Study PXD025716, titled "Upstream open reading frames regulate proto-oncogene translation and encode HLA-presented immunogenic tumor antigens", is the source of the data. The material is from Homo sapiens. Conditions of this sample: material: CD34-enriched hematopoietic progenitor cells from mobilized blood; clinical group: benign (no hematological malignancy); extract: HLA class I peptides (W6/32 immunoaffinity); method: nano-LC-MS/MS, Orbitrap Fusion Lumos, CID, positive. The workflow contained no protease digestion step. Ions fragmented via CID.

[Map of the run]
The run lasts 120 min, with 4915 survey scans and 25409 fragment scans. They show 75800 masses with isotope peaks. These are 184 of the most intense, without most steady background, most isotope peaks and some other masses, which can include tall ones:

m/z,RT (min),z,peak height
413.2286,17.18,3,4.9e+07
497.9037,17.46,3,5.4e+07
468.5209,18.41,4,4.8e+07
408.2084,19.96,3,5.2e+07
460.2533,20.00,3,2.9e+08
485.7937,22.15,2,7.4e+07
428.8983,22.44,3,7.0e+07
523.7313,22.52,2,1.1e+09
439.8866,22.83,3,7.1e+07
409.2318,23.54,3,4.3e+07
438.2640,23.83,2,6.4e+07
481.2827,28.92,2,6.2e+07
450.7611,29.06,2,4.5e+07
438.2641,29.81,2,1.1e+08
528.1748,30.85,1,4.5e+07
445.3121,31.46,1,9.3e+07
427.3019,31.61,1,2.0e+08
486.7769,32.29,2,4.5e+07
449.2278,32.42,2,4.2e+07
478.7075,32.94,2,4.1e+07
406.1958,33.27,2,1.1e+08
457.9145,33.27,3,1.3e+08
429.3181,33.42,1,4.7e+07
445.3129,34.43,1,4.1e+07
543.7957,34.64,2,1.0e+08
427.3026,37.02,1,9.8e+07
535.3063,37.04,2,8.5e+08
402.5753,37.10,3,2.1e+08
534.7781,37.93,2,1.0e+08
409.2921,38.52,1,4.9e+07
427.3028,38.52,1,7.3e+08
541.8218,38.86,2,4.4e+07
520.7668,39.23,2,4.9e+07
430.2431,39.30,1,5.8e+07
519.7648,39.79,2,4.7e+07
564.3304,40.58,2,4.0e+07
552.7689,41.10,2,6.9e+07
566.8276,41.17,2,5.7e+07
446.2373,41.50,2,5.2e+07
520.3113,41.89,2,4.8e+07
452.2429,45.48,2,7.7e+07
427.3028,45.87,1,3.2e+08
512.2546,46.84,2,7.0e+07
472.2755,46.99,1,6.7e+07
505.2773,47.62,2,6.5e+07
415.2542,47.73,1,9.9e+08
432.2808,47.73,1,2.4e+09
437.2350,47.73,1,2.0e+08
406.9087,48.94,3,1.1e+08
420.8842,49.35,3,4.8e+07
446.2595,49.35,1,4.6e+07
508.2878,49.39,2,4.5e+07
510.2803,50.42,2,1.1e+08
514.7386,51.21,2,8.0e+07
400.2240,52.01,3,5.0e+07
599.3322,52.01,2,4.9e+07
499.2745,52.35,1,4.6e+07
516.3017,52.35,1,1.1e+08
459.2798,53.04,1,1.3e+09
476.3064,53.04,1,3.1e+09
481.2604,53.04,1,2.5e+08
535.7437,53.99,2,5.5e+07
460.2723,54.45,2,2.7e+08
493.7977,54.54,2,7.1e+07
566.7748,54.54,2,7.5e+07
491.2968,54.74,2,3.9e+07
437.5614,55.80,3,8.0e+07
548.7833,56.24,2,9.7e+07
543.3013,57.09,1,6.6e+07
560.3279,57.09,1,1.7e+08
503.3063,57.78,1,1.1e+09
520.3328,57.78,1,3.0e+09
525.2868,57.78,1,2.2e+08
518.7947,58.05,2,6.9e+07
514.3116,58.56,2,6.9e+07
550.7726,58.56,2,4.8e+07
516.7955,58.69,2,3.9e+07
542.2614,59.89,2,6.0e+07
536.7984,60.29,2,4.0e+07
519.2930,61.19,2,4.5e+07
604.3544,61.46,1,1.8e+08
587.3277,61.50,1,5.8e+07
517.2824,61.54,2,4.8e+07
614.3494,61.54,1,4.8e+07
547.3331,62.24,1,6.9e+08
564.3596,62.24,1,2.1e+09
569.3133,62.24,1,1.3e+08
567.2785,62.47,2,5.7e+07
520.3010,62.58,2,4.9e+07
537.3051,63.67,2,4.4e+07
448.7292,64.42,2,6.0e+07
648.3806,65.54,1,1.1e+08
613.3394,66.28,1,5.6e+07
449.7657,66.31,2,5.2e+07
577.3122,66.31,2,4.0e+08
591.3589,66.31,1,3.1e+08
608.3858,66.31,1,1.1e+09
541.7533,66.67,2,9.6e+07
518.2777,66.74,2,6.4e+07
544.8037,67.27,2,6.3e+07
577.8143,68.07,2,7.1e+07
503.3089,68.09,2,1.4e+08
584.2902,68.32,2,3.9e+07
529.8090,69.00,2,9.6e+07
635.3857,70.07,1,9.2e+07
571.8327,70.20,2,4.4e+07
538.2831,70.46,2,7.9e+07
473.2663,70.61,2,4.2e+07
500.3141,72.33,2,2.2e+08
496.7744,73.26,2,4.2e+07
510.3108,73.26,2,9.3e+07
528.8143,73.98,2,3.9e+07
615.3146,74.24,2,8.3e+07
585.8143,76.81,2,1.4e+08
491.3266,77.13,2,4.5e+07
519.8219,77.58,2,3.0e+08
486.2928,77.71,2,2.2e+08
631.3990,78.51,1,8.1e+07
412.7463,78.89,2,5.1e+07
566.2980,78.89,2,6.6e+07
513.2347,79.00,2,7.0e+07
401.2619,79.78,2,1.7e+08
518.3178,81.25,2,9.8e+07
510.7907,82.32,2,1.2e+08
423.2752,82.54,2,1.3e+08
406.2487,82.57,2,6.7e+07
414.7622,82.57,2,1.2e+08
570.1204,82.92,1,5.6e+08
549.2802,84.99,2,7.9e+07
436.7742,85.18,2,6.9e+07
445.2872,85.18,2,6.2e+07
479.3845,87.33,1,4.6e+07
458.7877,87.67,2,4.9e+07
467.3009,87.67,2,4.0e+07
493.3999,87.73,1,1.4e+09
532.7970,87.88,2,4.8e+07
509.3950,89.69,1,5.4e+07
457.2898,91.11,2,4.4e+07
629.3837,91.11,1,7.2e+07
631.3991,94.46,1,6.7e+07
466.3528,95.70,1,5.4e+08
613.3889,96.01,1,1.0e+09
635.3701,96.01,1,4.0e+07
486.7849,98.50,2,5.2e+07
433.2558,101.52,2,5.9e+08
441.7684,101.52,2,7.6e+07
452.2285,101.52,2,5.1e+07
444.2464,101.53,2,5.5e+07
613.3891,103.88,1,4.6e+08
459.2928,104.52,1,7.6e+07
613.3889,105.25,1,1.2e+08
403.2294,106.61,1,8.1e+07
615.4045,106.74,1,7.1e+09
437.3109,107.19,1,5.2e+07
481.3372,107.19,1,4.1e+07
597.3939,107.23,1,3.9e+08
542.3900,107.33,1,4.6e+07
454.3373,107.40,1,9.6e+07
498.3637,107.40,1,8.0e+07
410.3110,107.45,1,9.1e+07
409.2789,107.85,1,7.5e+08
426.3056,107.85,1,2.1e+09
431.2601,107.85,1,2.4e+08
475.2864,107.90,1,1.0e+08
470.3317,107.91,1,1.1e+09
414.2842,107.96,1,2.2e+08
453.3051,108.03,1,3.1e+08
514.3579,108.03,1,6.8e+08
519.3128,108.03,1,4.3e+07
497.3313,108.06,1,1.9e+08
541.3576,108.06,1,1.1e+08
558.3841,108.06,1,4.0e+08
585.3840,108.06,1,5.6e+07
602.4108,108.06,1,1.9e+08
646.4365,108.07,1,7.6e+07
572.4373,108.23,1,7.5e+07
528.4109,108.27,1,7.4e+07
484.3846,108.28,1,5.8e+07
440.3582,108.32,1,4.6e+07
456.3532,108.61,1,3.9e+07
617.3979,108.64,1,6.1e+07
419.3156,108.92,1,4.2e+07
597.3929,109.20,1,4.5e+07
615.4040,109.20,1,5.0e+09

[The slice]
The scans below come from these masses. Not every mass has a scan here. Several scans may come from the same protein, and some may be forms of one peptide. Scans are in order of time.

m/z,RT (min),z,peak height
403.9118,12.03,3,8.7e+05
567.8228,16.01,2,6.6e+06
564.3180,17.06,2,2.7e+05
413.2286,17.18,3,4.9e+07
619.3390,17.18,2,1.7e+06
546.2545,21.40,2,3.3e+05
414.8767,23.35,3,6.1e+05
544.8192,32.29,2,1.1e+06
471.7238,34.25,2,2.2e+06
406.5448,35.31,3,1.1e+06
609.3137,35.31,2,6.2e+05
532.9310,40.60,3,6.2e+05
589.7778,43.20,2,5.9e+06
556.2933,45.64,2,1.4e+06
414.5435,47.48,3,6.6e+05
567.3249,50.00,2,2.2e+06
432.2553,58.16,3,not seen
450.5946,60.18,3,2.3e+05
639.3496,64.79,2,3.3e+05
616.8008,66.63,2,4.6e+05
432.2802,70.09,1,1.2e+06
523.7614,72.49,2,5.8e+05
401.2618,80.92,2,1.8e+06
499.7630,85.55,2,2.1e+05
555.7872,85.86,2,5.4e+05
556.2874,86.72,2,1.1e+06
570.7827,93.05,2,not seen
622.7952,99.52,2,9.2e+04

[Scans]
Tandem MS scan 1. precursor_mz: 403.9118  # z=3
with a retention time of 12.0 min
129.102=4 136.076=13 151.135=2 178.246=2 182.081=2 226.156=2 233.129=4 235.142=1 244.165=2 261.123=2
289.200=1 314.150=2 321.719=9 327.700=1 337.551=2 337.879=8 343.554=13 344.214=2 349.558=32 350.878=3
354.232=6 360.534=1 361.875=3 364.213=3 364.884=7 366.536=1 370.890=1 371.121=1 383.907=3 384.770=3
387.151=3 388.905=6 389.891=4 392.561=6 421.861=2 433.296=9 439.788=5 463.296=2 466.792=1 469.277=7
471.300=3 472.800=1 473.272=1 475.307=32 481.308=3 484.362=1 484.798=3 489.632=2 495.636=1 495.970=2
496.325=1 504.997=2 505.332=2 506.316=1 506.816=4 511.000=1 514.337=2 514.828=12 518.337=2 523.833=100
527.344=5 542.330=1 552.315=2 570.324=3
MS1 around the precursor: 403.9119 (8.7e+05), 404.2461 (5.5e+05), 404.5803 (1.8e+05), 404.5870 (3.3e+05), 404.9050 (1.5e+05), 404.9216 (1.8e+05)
Sequence: YPAKRKRKY, 99%
Peak identities: imm Y 136.076; y(1) 182.081; a(2) 233.129; b(2) 261.123; b(3)-H2O 314.150; y(8)+++ 349.558; b(6)-NH3++ 364.213; y(6)++ 439.788; y(7)-NH3++ 466.792; y(7)++ 475.307; b(8)-NH3++ 506.316; b(8)++ 514.828; y(8)++ 523.833

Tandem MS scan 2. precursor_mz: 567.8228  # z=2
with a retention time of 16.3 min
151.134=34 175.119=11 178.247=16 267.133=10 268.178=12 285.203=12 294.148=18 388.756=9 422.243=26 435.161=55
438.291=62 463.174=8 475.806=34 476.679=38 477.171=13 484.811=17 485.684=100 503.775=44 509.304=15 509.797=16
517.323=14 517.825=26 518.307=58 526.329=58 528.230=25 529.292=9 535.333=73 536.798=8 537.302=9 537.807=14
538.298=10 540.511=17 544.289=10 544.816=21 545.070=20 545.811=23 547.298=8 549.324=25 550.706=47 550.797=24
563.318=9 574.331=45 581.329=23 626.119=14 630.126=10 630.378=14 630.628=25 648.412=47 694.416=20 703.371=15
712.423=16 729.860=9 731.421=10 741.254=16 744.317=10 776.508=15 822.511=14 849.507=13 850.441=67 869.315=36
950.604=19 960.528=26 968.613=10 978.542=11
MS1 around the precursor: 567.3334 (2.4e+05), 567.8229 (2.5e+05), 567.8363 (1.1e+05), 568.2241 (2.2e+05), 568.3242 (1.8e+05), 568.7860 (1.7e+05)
Sequence: KRFEGLTQR, 80%; alternatively KRFEGLTARG, 15%
Another sequence also explains some of the peaks.
Peak identities, assuming the first: y(1) 175.119; b(2)-NH3 268.178; b(2) 285.203; y(8)++ 503.775; b(4)-NH3 544.289; y(5) 574.331; y(6) 703.371; b(6) 731.421; y(7) 850.441; b(8) 960.528
Probably co-isolated: EEVKLIKKM(ox) [z=2] - y(2) 294.148; y(3) 422.243; y(5) 648.412; b(6) 712.423; y(6) 776.508; b(8) 968.613

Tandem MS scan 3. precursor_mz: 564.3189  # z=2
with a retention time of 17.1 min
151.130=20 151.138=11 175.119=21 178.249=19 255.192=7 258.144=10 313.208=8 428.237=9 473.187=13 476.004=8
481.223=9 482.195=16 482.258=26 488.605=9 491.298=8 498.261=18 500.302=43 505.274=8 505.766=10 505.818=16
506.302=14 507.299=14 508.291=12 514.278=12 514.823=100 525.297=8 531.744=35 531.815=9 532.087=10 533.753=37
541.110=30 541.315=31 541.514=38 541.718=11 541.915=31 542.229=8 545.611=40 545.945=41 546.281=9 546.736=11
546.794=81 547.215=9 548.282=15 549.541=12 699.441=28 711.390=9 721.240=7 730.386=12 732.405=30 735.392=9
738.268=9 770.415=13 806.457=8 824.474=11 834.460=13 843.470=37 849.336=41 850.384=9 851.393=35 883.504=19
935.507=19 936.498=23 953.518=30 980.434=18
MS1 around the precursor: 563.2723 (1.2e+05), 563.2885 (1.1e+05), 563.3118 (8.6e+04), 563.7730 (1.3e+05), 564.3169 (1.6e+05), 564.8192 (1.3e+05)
Sequence: QRLNQAIER, 90%
Peak identities: y(1) 175.119; b(6) 711.390; y(6) 730.386; b(7)-H2O 806.457; b(7) 824.474; y(7) 843.470; b(8)-H2O 935.507; b(8)-NH3 936.498; b(8) 953.518

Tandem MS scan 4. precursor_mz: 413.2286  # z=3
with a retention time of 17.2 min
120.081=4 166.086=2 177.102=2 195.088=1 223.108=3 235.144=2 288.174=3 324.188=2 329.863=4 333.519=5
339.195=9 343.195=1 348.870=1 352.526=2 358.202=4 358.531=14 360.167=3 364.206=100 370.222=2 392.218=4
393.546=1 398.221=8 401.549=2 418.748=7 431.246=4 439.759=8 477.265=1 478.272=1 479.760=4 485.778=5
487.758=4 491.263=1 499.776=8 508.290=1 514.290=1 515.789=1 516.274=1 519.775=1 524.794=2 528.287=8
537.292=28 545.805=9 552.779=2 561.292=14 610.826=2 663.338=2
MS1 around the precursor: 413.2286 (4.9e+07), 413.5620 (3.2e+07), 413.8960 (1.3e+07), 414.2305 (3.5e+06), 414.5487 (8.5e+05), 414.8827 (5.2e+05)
Sequence: VYRRFRHGF, 99%
Peak identities: imm F 120.081; y(1) 166.086; y(2) 223.108; a(2) 235.144; b(4)++ 288.174; y(3) 360.167; b(6)-NH3++ 431.246; b(6)++ 439.759; y(7)-NH3++ 479.760; b(7)-NH3++ 499.776; b(7)++ 508.290; y(4) 516.274; b(8)-NH3++ 528.287; y(8)-NH3++ 561.292; y(5) 663.338

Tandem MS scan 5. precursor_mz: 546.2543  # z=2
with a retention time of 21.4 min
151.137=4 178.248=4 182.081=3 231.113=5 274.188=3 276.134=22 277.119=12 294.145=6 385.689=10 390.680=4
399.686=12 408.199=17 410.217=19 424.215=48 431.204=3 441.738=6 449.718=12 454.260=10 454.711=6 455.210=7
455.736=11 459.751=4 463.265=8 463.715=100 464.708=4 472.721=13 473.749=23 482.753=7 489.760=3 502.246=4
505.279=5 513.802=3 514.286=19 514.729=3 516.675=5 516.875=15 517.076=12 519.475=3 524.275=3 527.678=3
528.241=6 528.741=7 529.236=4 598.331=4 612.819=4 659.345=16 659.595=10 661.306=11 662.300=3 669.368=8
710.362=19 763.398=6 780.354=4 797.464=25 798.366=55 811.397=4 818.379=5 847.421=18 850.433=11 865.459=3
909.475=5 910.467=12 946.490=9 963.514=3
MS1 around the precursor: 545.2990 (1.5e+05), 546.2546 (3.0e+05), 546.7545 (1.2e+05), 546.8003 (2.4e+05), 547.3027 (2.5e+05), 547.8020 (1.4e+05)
Sequence: SRWSGSHQF, 99%
Peak identities: y(2)-H2O 276.134; y(2)-NH3 277.119; y(2) 294.145; b(7)-H2O++ 390.680; b(7)++ 399.686; y(3) 431.204; b(8)-H2O++ 454.711; b(8)-H2O++ M+1 455.210; b(8)++ 463.715; b(6) 661.306; b(7)-H2O 780.354; b(7) 798.366

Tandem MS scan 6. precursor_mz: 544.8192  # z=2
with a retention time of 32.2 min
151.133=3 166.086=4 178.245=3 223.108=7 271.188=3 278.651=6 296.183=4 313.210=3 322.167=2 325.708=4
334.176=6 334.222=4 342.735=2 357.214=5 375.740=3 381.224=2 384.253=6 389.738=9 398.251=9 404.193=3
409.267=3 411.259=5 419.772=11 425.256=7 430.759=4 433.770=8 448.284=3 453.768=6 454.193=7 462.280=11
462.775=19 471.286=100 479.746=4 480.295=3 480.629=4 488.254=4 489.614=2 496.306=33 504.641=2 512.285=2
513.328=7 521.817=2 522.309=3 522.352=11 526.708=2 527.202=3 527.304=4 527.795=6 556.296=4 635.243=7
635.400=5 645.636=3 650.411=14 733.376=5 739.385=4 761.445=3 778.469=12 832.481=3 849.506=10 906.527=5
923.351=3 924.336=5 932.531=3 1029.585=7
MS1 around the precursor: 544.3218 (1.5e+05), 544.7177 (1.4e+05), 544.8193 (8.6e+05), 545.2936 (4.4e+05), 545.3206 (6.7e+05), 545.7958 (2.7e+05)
Sequence: RRILQQAGF, 99%
Peak identities: y(1) 166.086; y(2) 223.108; b(2)-NH3 296.183; b(2) 313.210; b(5)-NH3++ 325.708; b(5)++ 334.222; b(6)-NH3++ 389.738; b(6)++ 398.251; y(4)-H2O 404.193; b(3)-NH3 409.267; b(7)-NH3++ 425.256; b(7)++ 433.770; b(8)-NH3++ 453.768; b(8)++ 462.280; b(4)-NH3 522.352; b(5)-NH3 650.411; b(6)-NH3 778.469; b(7)-NH3 849.506; b(8)-NH3 906.527; y(8) 932.531

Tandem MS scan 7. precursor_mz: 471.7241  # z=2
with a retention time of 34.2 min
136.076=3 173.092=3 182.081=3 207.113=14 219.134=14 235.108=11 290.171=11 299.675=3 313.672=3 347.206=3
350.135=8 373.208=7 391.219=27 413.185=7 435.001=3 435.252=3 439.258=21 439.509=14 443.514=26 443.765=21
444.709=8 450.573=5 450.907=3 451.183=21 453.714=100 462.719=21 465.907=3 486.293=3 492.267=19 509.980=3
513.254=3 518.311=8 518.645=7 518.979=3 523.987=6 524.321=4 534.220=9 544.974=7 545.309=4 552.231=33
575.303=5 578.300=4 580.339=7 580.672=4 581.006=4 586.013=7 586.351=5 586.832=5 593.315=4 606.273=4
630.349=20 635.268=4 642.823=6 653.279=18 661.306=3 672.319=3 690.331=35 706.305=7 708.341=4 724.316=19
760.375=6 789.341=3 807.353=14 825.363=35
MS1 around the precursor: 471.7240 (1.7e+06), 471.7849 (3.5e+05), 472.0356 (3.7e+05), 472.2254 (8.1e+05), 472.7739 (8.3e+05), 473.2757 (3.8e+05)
Sequence: AYDTTTATV, 99%
Peak identities: imm Y 136.076; int. TA 173.092; a(2) 207.113; y(2) 219.134; b(2) 235.108; y(3) 290.171; b(3) 350.135; y(4)-H2O 373.208; y(4) 391.219; b(4) 451.183; p-H2O++ 462.719; y(5) 492.267; b(5)-H2O 534.220; b(5) 552.231; y(6)-H2O 575.303; y(6) 593.315; b(6)-H2O 635.268; b(6) 653.279; y(7)-H2O 690.331; b(7)-H2O 706.305; y(7) 708.341; b(7) 724.316; b(8)-H2O 807.353; b(8) 825.363

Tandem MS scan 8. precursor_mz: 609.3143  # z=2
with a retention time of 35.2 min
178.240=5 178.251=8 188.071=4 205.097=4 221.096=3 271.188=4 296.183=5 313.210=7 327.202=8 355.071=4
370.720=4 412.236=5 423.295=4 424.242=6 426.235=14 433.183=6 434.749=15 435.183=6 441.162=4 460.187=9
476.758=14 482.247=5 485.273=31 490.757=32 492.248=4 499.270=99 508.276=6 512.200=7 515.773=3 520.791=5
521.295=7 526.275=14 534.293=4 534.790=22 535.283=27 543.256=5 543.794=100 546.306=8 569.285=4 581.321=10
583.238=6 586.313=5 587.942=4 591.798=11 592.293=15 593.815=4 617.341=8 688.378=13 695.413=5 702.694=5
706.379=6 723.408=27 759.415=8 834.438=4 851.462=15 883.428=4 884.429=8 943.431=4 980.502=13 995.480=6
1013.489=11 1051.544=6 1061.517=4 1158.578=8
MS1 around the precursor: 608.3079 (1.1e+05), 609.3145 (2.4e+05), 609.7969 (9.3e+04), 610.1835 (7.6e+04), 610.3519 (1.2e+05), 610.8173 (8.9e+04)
Sequence: RRQWLQEAM, 99%
Peak identities: y(2) 221.096; b(2)-NH3 296.183; b(2) 313.210; b(5)++ 370.720; b(3)-NH3 424.242; b(6)-NH3++ 426.235; b(6)++ 434.749; y(4)-H2O 460.187; b(7)-NH3++ 490.757; b(7)++ 499.270; b(8)-NH3++ 526.275; b(8)++ 534.790; b(5)-NH3 723.408; b(6)-NH3 851.462; b(7)-NH3 980.502; b(8)-NH3 1051.544; y(8) 1061.517

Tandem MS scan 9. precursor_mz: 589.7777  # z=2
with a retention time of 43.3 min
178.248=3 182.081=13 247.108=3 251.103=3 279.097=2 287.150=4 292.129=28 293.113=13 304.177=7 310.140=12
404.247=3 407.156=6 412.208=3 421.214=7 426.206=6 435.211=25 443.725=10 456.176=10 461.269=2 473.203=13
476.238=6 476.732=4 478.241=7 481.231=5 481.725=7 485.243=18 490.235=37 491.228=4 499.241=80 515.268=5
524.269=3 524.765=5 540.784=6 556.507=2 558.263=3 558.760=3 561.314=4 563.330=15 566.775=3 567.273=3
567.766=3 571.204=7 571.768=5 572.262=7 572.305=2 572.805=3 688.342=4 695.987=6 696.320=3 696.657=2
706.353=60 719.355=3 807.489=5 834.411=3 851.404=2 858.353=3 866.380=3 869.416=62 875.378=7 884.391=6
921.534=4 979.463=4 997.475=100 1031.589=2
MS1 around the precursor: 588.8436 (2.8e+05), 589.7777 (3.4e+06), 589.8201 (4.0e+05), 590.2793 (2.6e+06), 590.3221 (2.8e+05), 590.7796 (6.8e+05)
Sequence: FRSSIDYQY, 99%
Peak identities: y(1) 182.081; int. DY-CO 251.103; int. DY 279.097; b(2)-NH3 287.150; y(2)-H2O 292.129; y(2)-NH3 293.113; b(2) 304.177; y(2) 310.140; int. DYQ 407.156; b(7)-H2O++ 426.206; b(7)++ 435.211; y(3)-NH3 456.176; y(3) 473.203; b(4) 478.241; b(8)-H2O++ 490.235; b(8)++ 499.241; y(4)-NH3 571.204; b(6)-H2O 688.342; b(6) 706.353; b(7)-H2O 851.404; y(7)-NH3 858.353; b(7) 869.416; y(7) 875.378; b(8)-H2O 979.463; b(8) 997.475

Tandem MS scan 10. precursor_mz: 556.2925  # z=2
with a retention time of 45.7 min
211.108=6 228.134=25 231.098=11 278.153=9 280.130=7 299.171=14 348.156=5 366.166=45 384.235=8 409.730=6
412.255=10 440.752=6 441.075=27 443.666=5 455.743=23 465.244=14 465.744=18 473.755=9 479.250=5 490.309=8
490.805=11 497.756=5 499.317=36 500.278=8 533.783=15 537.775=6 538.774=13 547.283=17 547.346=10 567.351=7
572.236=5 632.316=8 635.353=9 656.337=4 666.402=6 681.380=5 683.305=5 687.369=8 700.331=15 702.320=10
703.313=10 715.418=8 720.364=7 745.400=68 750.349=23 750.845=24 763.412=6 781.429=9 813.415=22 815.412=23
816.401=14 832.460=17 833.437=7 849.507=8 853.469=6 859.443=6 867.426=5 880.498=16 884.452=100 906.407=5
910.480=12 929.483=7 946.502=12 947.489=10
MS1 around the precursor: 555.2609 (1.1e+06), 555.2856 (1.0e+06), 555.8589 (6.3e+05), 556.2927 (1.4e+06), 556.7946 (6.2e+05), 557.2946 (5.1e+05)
Sequence: VQALKYENF, 99%
Peak identities: b(2)-NH3 211.108; b(2) 228.134; y(2) 280.130; b(3) 299.171; b(4) 412.255; b(8)-NH3++ 465.244; b(8)++ 473.755; y(8)-H2O++ 497.756; p-H2O++ 547.283; y(4) 572.236; y(5)-NH3 683.305; y(5) 700.331; y(6) 813.415; b(7) 832.460; y(7)-NH3 867.426; y(7) 884.452; b(8) 946.502
Probably co-isolated: AEFQRLPSY [z=2] - b(3) 348.156; y(3) 366.166; y(4) 479.250; b(5) 632.316; y(5) 635.353; b(6) 745.400; y(6) 763.412; y(7) 910.480; b(8) 929.483

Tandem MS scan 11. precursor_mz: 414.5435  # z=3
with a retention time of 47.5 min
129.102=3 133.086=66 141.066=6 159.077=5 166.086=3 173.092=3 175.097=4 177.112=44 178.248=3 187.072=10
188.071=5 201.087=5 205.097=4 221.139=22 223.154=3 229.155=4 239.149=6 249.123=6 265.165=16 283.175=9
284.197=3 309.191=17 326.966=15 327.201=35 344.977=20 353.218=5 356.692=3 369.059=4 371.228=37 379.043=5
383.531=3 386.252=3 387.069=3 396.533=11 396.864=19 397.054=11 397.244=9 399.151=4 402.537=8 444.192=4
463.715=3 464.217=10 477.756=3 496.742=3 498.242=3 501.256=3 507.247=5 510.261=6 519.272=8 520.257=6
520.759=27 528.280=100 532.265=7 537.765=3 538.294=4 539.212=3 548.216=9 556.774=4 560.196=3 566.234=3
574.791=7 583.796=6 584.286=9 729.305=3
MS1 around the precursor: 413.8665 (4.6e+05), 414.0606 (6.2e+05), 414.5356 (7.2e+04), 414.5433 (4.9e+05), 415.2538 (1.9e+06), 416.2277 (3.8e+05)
Sequence: GETELKELHW, 99%
Peak identities: a(2) 159.077; b(2) 187.072; y(1) 205.097; int. ELK-H2O 353.218; y(5)++ 356.692; int. ELK 371.228; b(4)-H2O 399.151; y(7)++ 477.756; b(9)-H2O++ 510.261; b(9)++ 519.272; y(8)++ 528.280; y(9)-H2O++ 583.796; y(4) 584.286

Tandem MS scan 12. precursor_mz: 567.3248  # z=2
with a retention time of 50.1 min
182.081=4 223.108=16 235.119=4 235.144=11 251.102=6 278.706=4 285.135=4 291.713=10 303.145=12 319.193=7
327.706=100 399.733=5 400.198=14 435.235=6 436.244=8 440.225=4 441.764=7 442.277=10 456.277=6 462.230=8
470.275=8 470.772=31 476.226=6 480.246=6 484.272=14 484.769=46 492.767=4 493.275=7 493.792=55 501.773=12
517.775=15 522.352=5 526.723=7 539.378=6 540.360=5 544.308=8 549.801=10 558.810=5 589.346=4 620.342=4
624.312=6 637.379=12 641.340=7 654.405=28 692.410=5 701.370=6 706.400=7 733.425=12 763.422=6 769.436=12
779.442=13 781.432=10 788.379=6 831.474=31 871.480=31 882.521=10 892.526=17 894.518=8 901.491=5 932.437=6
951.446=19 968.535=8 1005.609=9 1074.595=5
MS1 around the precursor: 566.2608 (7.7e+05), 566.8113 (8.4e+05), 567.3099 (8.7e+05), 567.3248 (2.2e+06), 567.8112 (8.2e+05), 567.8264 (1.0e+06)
Sequence: RRILDGSLGF, 90%
Peak identities: y(2) 223.108; b(5)-NH3++ 319.193; b(5)++ 327.706; b(7)++ 399.733; b(8)++ 456.277; y(5)-H2O 462.230; y(5) 480.246; b(4)-NH3 522.352; b(4) 539.378; p-NH3++ 558.810; b(5)-NH3 637.379; b(5) 654.405; b(7)-NH3 781.432; b(8)-NH3 894.518

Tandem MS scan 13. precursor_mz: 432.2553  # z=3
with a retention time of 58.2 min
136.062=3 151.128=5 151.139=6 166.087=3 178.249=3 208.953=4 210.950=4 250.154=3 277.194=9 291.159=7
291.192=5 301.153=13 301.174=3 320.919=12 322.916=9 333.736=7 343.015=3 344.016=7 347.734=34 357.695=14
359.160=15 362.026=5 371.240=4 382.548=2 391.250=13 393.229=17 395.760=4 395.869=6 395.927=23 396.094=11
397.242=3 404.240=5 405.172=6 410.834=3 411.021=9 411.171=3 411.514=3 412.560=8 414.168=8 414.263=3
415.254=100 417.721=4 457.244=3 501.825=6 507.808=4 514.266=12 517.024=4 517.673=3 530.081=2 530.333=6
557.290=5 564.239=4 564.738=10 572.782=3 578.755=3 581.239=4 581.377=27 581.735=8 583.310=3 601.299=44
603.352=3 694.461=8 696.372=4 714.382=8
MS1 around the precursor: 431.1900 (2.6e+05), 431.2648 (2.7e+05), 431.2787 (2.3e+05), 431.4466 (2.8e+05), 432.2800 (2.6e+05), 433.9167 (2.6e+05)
Sequence: TRLPLISGFYK, 99%
Peak identities: b(5)++ 291.192; y(5)++ 301.153; b(6)++ 347.734; y(6)++ 357.695; b(3) 371.240; b(7)++ 391.250; y(3) 457.244; y(4) 514.266; b(5) 581.377; y(5) 601.299; b(6) 694.461; y(6)-H2O 696.372; y(6) 714.382

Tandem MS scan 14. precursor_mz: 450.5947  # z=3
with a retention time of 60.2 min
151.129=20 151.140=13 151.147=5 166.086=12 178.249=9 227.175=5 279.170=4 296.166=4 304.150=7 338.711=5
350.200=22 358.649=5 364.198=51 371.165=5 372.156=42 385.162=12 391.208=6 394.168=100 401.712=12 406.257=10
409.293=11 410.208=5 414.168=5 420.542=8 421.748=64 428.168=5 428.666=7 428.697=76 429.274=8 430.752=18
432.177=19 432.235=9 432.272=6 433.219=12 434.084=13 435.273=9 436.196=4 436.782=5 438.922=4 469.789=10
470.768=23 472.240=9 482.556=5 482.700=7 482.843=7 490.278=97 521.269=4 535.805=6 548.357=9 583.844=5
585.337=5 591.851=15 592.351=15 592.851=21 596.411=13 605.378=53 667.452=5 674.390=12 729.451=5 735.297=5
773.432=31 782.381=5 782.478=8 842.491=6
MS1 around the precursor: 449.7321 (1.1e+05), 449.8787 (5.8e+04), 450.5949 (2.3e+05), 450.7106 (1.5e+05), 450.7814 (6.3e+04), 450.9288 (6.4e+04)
Sequence: RYAVPSAGLRLF, 99%
Peak identities: y(1) 166.086; y(2) 279.170; y(6)++ 338.711; b(7)-H2O++ 364.198; b(3) 391.208; b(8)++ 401.712; y(8)-H2O++ 421.748; y(8)++ 430.752; y(3) 435.273; b(4) 490.278; y(4) 548.357; b(11)-H2O++ 583.844; b(11)++ 592.851; y(5) 605.378; y(8)-H2O 842.491

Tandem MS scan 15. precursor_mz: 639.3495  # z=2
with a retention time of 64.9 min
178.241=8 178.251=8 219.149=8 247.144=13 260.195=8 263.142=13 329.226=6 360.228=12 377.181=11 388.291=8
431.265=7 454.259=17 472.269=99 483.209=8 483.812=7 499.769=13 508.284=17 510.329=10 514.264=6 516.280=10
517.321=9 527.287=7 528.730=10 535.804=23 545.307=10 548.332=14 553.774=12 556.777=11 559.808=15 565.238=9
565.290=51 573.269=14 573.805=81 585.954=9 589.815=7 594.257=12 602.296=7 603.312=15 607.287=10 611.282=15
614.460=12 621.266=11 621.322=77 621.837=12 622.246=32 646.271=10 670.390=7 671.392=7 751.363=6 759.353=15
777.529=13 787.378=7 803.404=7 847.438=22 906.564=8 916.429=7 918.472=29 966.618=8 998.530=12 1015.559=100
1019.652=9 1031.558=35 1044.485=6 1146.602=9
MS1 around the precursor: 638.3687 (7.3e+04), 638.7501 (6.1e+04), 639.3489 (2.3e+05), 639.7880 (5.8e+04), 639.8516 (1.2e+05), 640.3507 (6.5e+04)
Sequence: VFLANKDNLMI, 99%
Peak identities: a(2) 219.149; b(2) 247.144; y(2) 263.142; b(3) 360.228; b(4) 431.265; b(9)-NH3++ 499.769; b(9)++ 508.284; y(9)++ 516.280; b(5) 545.307; b(10)-NH3++ 565.290; b(10)++ 573.805; y(10)++ 589.815; y(7) 847.438; y(8) 918.472; b(9)-NH3 998.530; b(9) 1015.559; y(9) 1031.558; b(10) 1146.602

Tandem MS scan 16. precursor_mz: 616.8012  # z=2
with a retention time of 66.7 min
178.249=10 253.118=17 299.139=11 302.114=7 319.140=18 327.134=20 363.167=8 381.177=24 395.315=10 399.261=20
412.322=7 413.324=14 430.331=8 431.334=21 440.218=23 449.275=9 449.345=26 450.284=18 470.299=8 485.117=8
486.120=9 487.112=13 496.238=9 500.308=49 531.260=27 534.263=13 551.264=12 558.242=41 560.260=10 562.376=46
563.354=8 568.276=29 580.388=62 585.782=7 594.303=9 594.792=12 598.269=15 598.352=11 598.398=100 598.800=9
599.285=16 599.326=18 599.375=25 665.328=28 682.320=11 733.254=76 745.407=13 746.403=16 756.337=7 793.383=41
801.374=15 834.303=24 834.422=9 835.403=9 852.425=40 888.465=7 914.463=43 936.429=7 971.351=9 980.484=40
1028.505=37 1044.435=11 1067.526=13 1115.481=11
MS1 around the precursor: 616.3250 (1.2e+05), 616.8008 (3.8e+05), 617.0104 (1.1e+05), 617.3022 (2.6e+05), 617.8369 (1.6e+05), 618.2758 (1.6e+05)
Sequence: YYIQNGIQSF, 99%
Peak identities: y(2) 253.118; a(2) 299.139; b(2) 327.134; y(3)-H2O 363.167; y(3) 381.177; b(3) 440.218; b(4) 568.276; y(6) 665.328; b(5) 682.320; y(7) 793.383; b(7)-H2O 834.422; b(7)-NH3 835.403; b(7) 852.425; y(8)-H2O 888.465; b(8) 980.484; b(9) 1067.526

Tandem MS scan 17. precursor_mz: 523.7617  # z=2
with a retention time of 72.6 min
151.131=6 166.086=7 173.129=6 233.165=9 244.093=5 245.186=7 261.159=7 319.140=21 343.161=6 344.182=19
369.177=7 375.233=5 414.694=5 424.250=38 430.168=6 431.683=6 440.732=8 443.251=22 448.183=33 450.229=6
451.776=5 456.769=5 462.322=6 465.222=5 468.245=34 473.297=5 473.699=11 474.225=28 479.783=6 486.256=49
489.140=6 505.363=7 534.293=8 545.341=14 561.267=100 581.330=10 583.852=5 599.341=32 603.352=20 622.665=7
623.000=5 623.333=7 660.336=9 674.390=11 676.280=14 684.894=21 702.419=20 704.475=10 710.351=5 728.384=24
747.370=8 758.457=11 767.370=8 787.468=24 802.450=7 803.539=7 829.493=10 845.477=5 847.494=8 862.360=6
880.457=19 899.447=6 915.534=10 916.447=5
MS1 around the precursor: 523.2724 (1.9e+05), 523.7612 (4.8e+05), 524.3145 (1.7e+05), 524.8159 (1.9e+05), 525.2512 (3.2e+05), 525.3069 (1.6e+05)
Sequence: AEVSVLENW, 99%
Peak identities: y(2) 319.140; b(4)-H2O 369.177; y(3)-H2O 430.168; y(3) 448.183; b(5)-H2O 468.245; b(5) 486.256; y(4) 561.267; b(6)-H2O 581.330; b(6) 599.341; y(5) 660.336; b(7) 728.384; y(6) 747.370
Probably co-isolated: NEVFLAKLI [z=2] - b(2) 244.093; y(2) 245.186; b(3) 343.161; y(6) 704.475; b(7) 802.450; y(7) 803.539; b(8) 915.534

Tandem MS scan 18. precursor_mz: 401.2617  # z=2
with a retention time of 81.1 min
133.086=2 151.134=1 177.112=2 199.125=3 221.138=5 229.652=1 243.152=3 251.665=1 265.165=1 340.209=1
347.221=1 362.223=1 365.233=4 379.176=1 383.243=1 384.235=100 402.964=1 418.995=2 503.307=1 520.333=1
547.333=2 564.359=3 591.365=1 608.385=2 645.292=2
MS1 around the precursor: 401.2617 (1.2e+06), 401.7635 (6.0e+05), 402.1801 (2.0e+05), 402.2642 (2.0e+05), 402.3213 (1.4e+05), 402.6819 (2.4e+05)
Sequence: unidentified

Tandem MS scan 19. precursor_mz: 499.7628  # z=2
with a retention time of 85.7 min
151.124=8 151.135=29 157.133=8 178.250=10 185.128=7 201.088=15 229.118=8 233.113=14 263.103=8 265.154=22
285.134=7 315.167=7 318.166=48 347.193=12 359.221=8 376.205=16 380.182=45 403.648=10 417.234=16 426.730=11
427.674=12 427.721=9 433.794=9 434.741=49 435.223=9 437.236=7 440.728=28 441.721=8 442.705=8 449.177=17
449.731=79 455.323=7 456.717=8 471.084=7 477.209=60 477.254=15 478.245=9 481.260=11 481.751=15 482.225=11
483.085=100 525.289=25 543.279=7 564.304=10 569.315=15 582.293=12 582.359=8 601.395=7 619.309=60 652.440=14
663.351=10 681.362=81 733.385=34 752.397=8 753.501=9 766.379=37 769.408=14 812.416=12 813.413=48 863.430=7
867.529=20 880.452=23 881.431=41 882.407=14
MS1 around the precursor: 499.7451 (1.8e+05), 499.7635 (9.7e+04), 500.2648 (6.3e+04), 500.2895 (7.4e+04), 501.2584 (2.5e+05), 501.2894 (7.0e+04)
Sequence: SVFTFVAEV, 99%
Peak identities: y(2)-H2O 229.118; y(3) 318.166; y(4) 417.234; b(4) 435.223; y(5) 564.304; b(5) 582.293; b(6)-H2O 663.351; b(6) 681.362; b(7) 752.397; y(7) 812.416; b(8)-H2O 863.430; b(8) 881.431

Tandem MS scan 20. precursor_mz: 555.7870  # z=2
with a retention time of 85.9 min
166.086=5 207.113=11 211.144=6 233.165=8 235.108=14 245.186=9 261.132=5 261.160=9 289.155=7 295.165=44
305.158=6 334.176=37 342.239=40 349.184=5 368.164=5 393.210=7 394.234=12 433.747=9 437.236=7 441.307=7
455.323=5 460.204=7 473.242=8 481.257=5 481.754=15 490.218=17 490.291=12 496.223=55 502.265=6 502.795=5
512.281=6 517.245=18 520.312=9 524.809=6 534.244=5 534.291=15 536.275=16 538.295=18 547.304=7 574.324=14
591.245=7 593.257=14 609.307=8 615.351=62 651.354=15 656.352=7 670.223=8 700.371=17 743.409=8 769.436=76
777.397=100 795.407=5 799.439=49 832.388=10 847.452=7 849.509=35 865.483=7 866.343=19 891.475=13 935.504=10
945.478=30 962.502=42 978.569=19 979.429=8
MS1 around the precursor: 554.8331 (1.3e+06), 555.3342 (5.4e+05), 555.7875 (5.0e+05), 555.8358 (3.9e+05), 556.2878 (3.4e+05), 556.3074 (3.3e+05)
Sequence: AYVPALQMAF, 99%
Peak identities: y(1) 166.086; a(2) 207.113; b(2) 235.108; b(3) 334.176; y(3) 368.164; y(4) 496.223; b(5) 502.265; y(5) 609.307; b(6) 615.351; b(7) 743.409; y(7) 777.397
Probably co-isolated: SEVGSMGALLF [z=2] - b(5) 460.204; y(5) 520.312; b(6) 591.245; y(6) 651.354; y(8) 795.407; b(9) 832.388; b(10) 945.478

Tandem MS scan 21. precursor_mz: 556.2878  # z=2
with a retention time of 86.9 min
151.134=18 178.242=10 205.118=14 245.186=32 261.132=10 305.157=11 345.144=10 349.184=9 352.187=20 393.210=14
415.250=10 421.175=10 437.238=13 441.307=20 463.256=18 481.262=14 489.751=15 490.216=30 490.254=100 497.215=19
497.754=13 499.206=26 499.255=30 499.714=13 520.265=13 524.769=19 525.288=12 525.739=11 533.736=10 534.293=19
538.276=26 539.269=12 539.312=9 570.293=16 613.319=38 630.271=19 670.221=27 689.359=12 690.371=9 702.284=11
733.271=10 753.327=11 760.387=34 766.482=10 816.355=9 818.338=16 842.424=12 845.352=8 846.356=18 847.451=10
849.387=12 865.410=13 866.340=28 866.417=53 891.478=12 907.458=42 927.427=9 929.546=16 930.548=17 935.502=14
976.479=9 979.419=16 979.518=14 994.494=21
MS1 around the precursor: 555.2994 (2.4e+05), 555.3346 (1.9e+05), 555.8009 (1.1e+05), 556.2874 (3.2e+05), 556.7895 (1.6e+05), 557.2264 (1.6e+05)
Sequence: ILADEAFFSV, 99%
Peak identities: y(2) 205.118; y(3) 352.187; y(4) 499.255; y(5) 570.293; b(6) 613.319; b(7) 760.387; b(8) 907.458; b(9)-H2O 976.479; b(9) 994.494

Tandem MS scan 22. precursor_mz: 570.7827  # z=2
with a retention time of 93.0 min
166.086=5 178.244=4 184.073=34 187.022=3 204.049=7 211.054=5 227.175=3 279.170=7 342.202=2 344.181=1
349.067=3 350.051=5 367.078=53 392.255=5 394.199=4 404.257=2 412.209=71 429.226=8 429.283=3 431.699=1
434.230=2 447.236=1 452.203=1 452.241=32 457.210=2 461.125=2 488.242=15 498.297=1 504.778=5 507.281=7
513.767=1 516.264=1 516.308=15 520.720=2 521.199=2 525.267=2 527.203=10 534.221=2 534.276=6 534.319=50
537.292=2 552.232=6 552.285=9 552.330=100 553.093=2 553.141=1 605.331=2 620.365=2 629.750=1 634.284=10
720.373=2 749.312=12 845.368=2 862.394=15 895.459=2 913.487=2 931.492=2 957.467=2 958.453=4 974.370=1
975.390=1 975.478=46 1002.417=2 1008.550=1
Sequence: NYDQLDLLF, 99%
Peak identities: y(1) 166.086; y(2) 279.170; y(3) 392.255; y(4) 507.281; b(4) 521.199; y(5) 620.365; b(5) 634.284; b(6) 749.312; b(7)-NH3 845.368; b(7) 862.394; b(8)-H2O 957.467; b(8)-NH3 958.453; b(8) 975.478

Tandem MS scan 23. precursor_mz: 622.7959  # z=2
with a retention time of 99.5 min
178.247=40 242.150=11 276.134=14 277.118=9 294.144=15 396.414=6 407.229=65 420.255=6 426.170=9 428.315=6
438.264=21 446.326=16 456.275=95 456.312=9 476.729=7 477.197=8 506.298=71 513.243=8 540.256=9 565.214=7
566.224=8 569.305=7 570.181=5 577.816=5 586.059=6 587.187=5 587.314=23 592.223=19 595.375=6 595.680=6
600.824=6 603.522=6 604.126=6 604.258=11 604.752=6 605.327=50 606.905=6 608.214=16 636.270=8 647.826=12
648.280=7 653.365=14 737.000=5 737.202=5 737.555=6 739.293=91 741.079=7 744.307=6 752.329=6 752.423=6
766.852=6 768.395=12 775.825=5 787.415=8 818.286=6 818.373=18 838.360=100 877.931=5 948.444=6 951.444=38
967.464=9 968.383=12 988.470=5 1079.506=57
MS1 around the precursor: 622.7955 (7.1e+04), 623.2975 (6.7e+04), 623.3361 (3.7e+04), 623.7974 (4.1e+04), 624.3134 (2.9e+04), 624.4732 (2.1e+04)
Sequence: AEFEDFVLQF, 99%
Peak identities: int. LQ 242.150; y(2)-H2O 276.134; y(2)-NH3 277.118; y(2) 294.144; y(3) 407.229; b(4) 477.197; y(4) 506.298; b(5) 592.223; y(5) 653.365; b(6) 739.293; y(6) 768.395; b(7) 838.360; b(8) 951.444; b(9) 1079.506

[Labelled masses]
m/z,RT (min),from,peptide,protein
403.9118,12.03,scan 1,YPAKRKRKY,RPL37
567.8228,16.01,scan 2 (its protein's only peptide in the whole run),KRFEGLTQR (uncertain),"STK38L, if the peptide is right (rests on one peptide)"
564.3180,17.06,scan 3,QRLNQAIER,NDEL1 (or a close relative)
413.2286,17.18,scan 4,VYRRFRHGF,RPL37
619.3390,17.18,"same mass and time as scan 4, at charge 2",VYRRFRHGF,RPL37
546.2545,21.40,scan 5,SRWSGSHQF,BRAF
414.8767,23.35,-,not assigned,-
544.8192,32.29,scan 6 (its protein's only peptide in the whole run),RRILQQAGF,TGFBRAP1 (rests on one peptide)
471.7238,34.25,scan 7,AYDTTTATV,EWSR1
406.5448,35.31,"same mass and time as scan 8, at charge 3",RRQWLQEAM,HSPBP1
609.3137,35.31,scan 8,RRQWLQEAM,HSPBP1
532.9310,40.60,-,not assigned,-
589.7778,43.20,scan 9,FRSSIDYQY,CNOT8
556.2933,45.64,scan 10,VQALKYENF,PIK3C3
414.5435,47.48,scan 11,GETELKELHW,GRWD1
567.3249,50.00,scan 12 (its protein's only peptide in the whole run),RRILDGSLGF,SLC39A11 (rests on one peptide)
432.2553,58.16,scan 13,TRLPLISGFYK,PRKDC
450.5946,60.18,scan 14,RYAVPSAGLRLF,PRKDC
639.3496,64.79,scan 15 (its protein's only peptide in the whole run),VFLANKDNLMI,TRAF3IP3 (rests on one peptide)
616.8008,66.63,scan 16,YYIQNGIQSF,PRKDC
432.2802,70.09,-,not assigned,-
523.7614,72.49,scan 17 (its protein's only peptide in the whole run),AEVSVLENW,TTC3 (rests on one peptide)
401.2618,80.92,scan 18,not assigned,-
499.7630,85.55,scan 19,SVFTFVAEV,GRINA
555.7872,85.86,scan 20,AYVPALQMAF,PRKDC
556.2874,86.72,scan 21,ILADEAFFSV,PRKDC
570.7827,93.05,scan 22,NYDQLDLLF,BRAF
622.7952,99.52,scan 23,AEFEDFVLQF,PSME4

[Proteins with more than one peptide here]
- Scans 1 and 4: 2 peptides of Large ribosomal subunit protein eL37 (RPL37, P61927). These scans cover residues 39-47 and 70-78 of its 97 residues.
- Scans 5 and 22: 2 peptides of Serine/threonine-protein kinase B-raf (BRAF, P15056). These scans cover residues 282-290 and 602-610 of its 766 residues.
- Scans 13, 14, 16, 20 and 21: 5 peptides of DNA-dependent protein kinase catalytic subunit (PRKDC, P78527). These scans cover residues 264-275, 544-553, 658-668, 747-756 and 3101-3110 of its 4128 residues.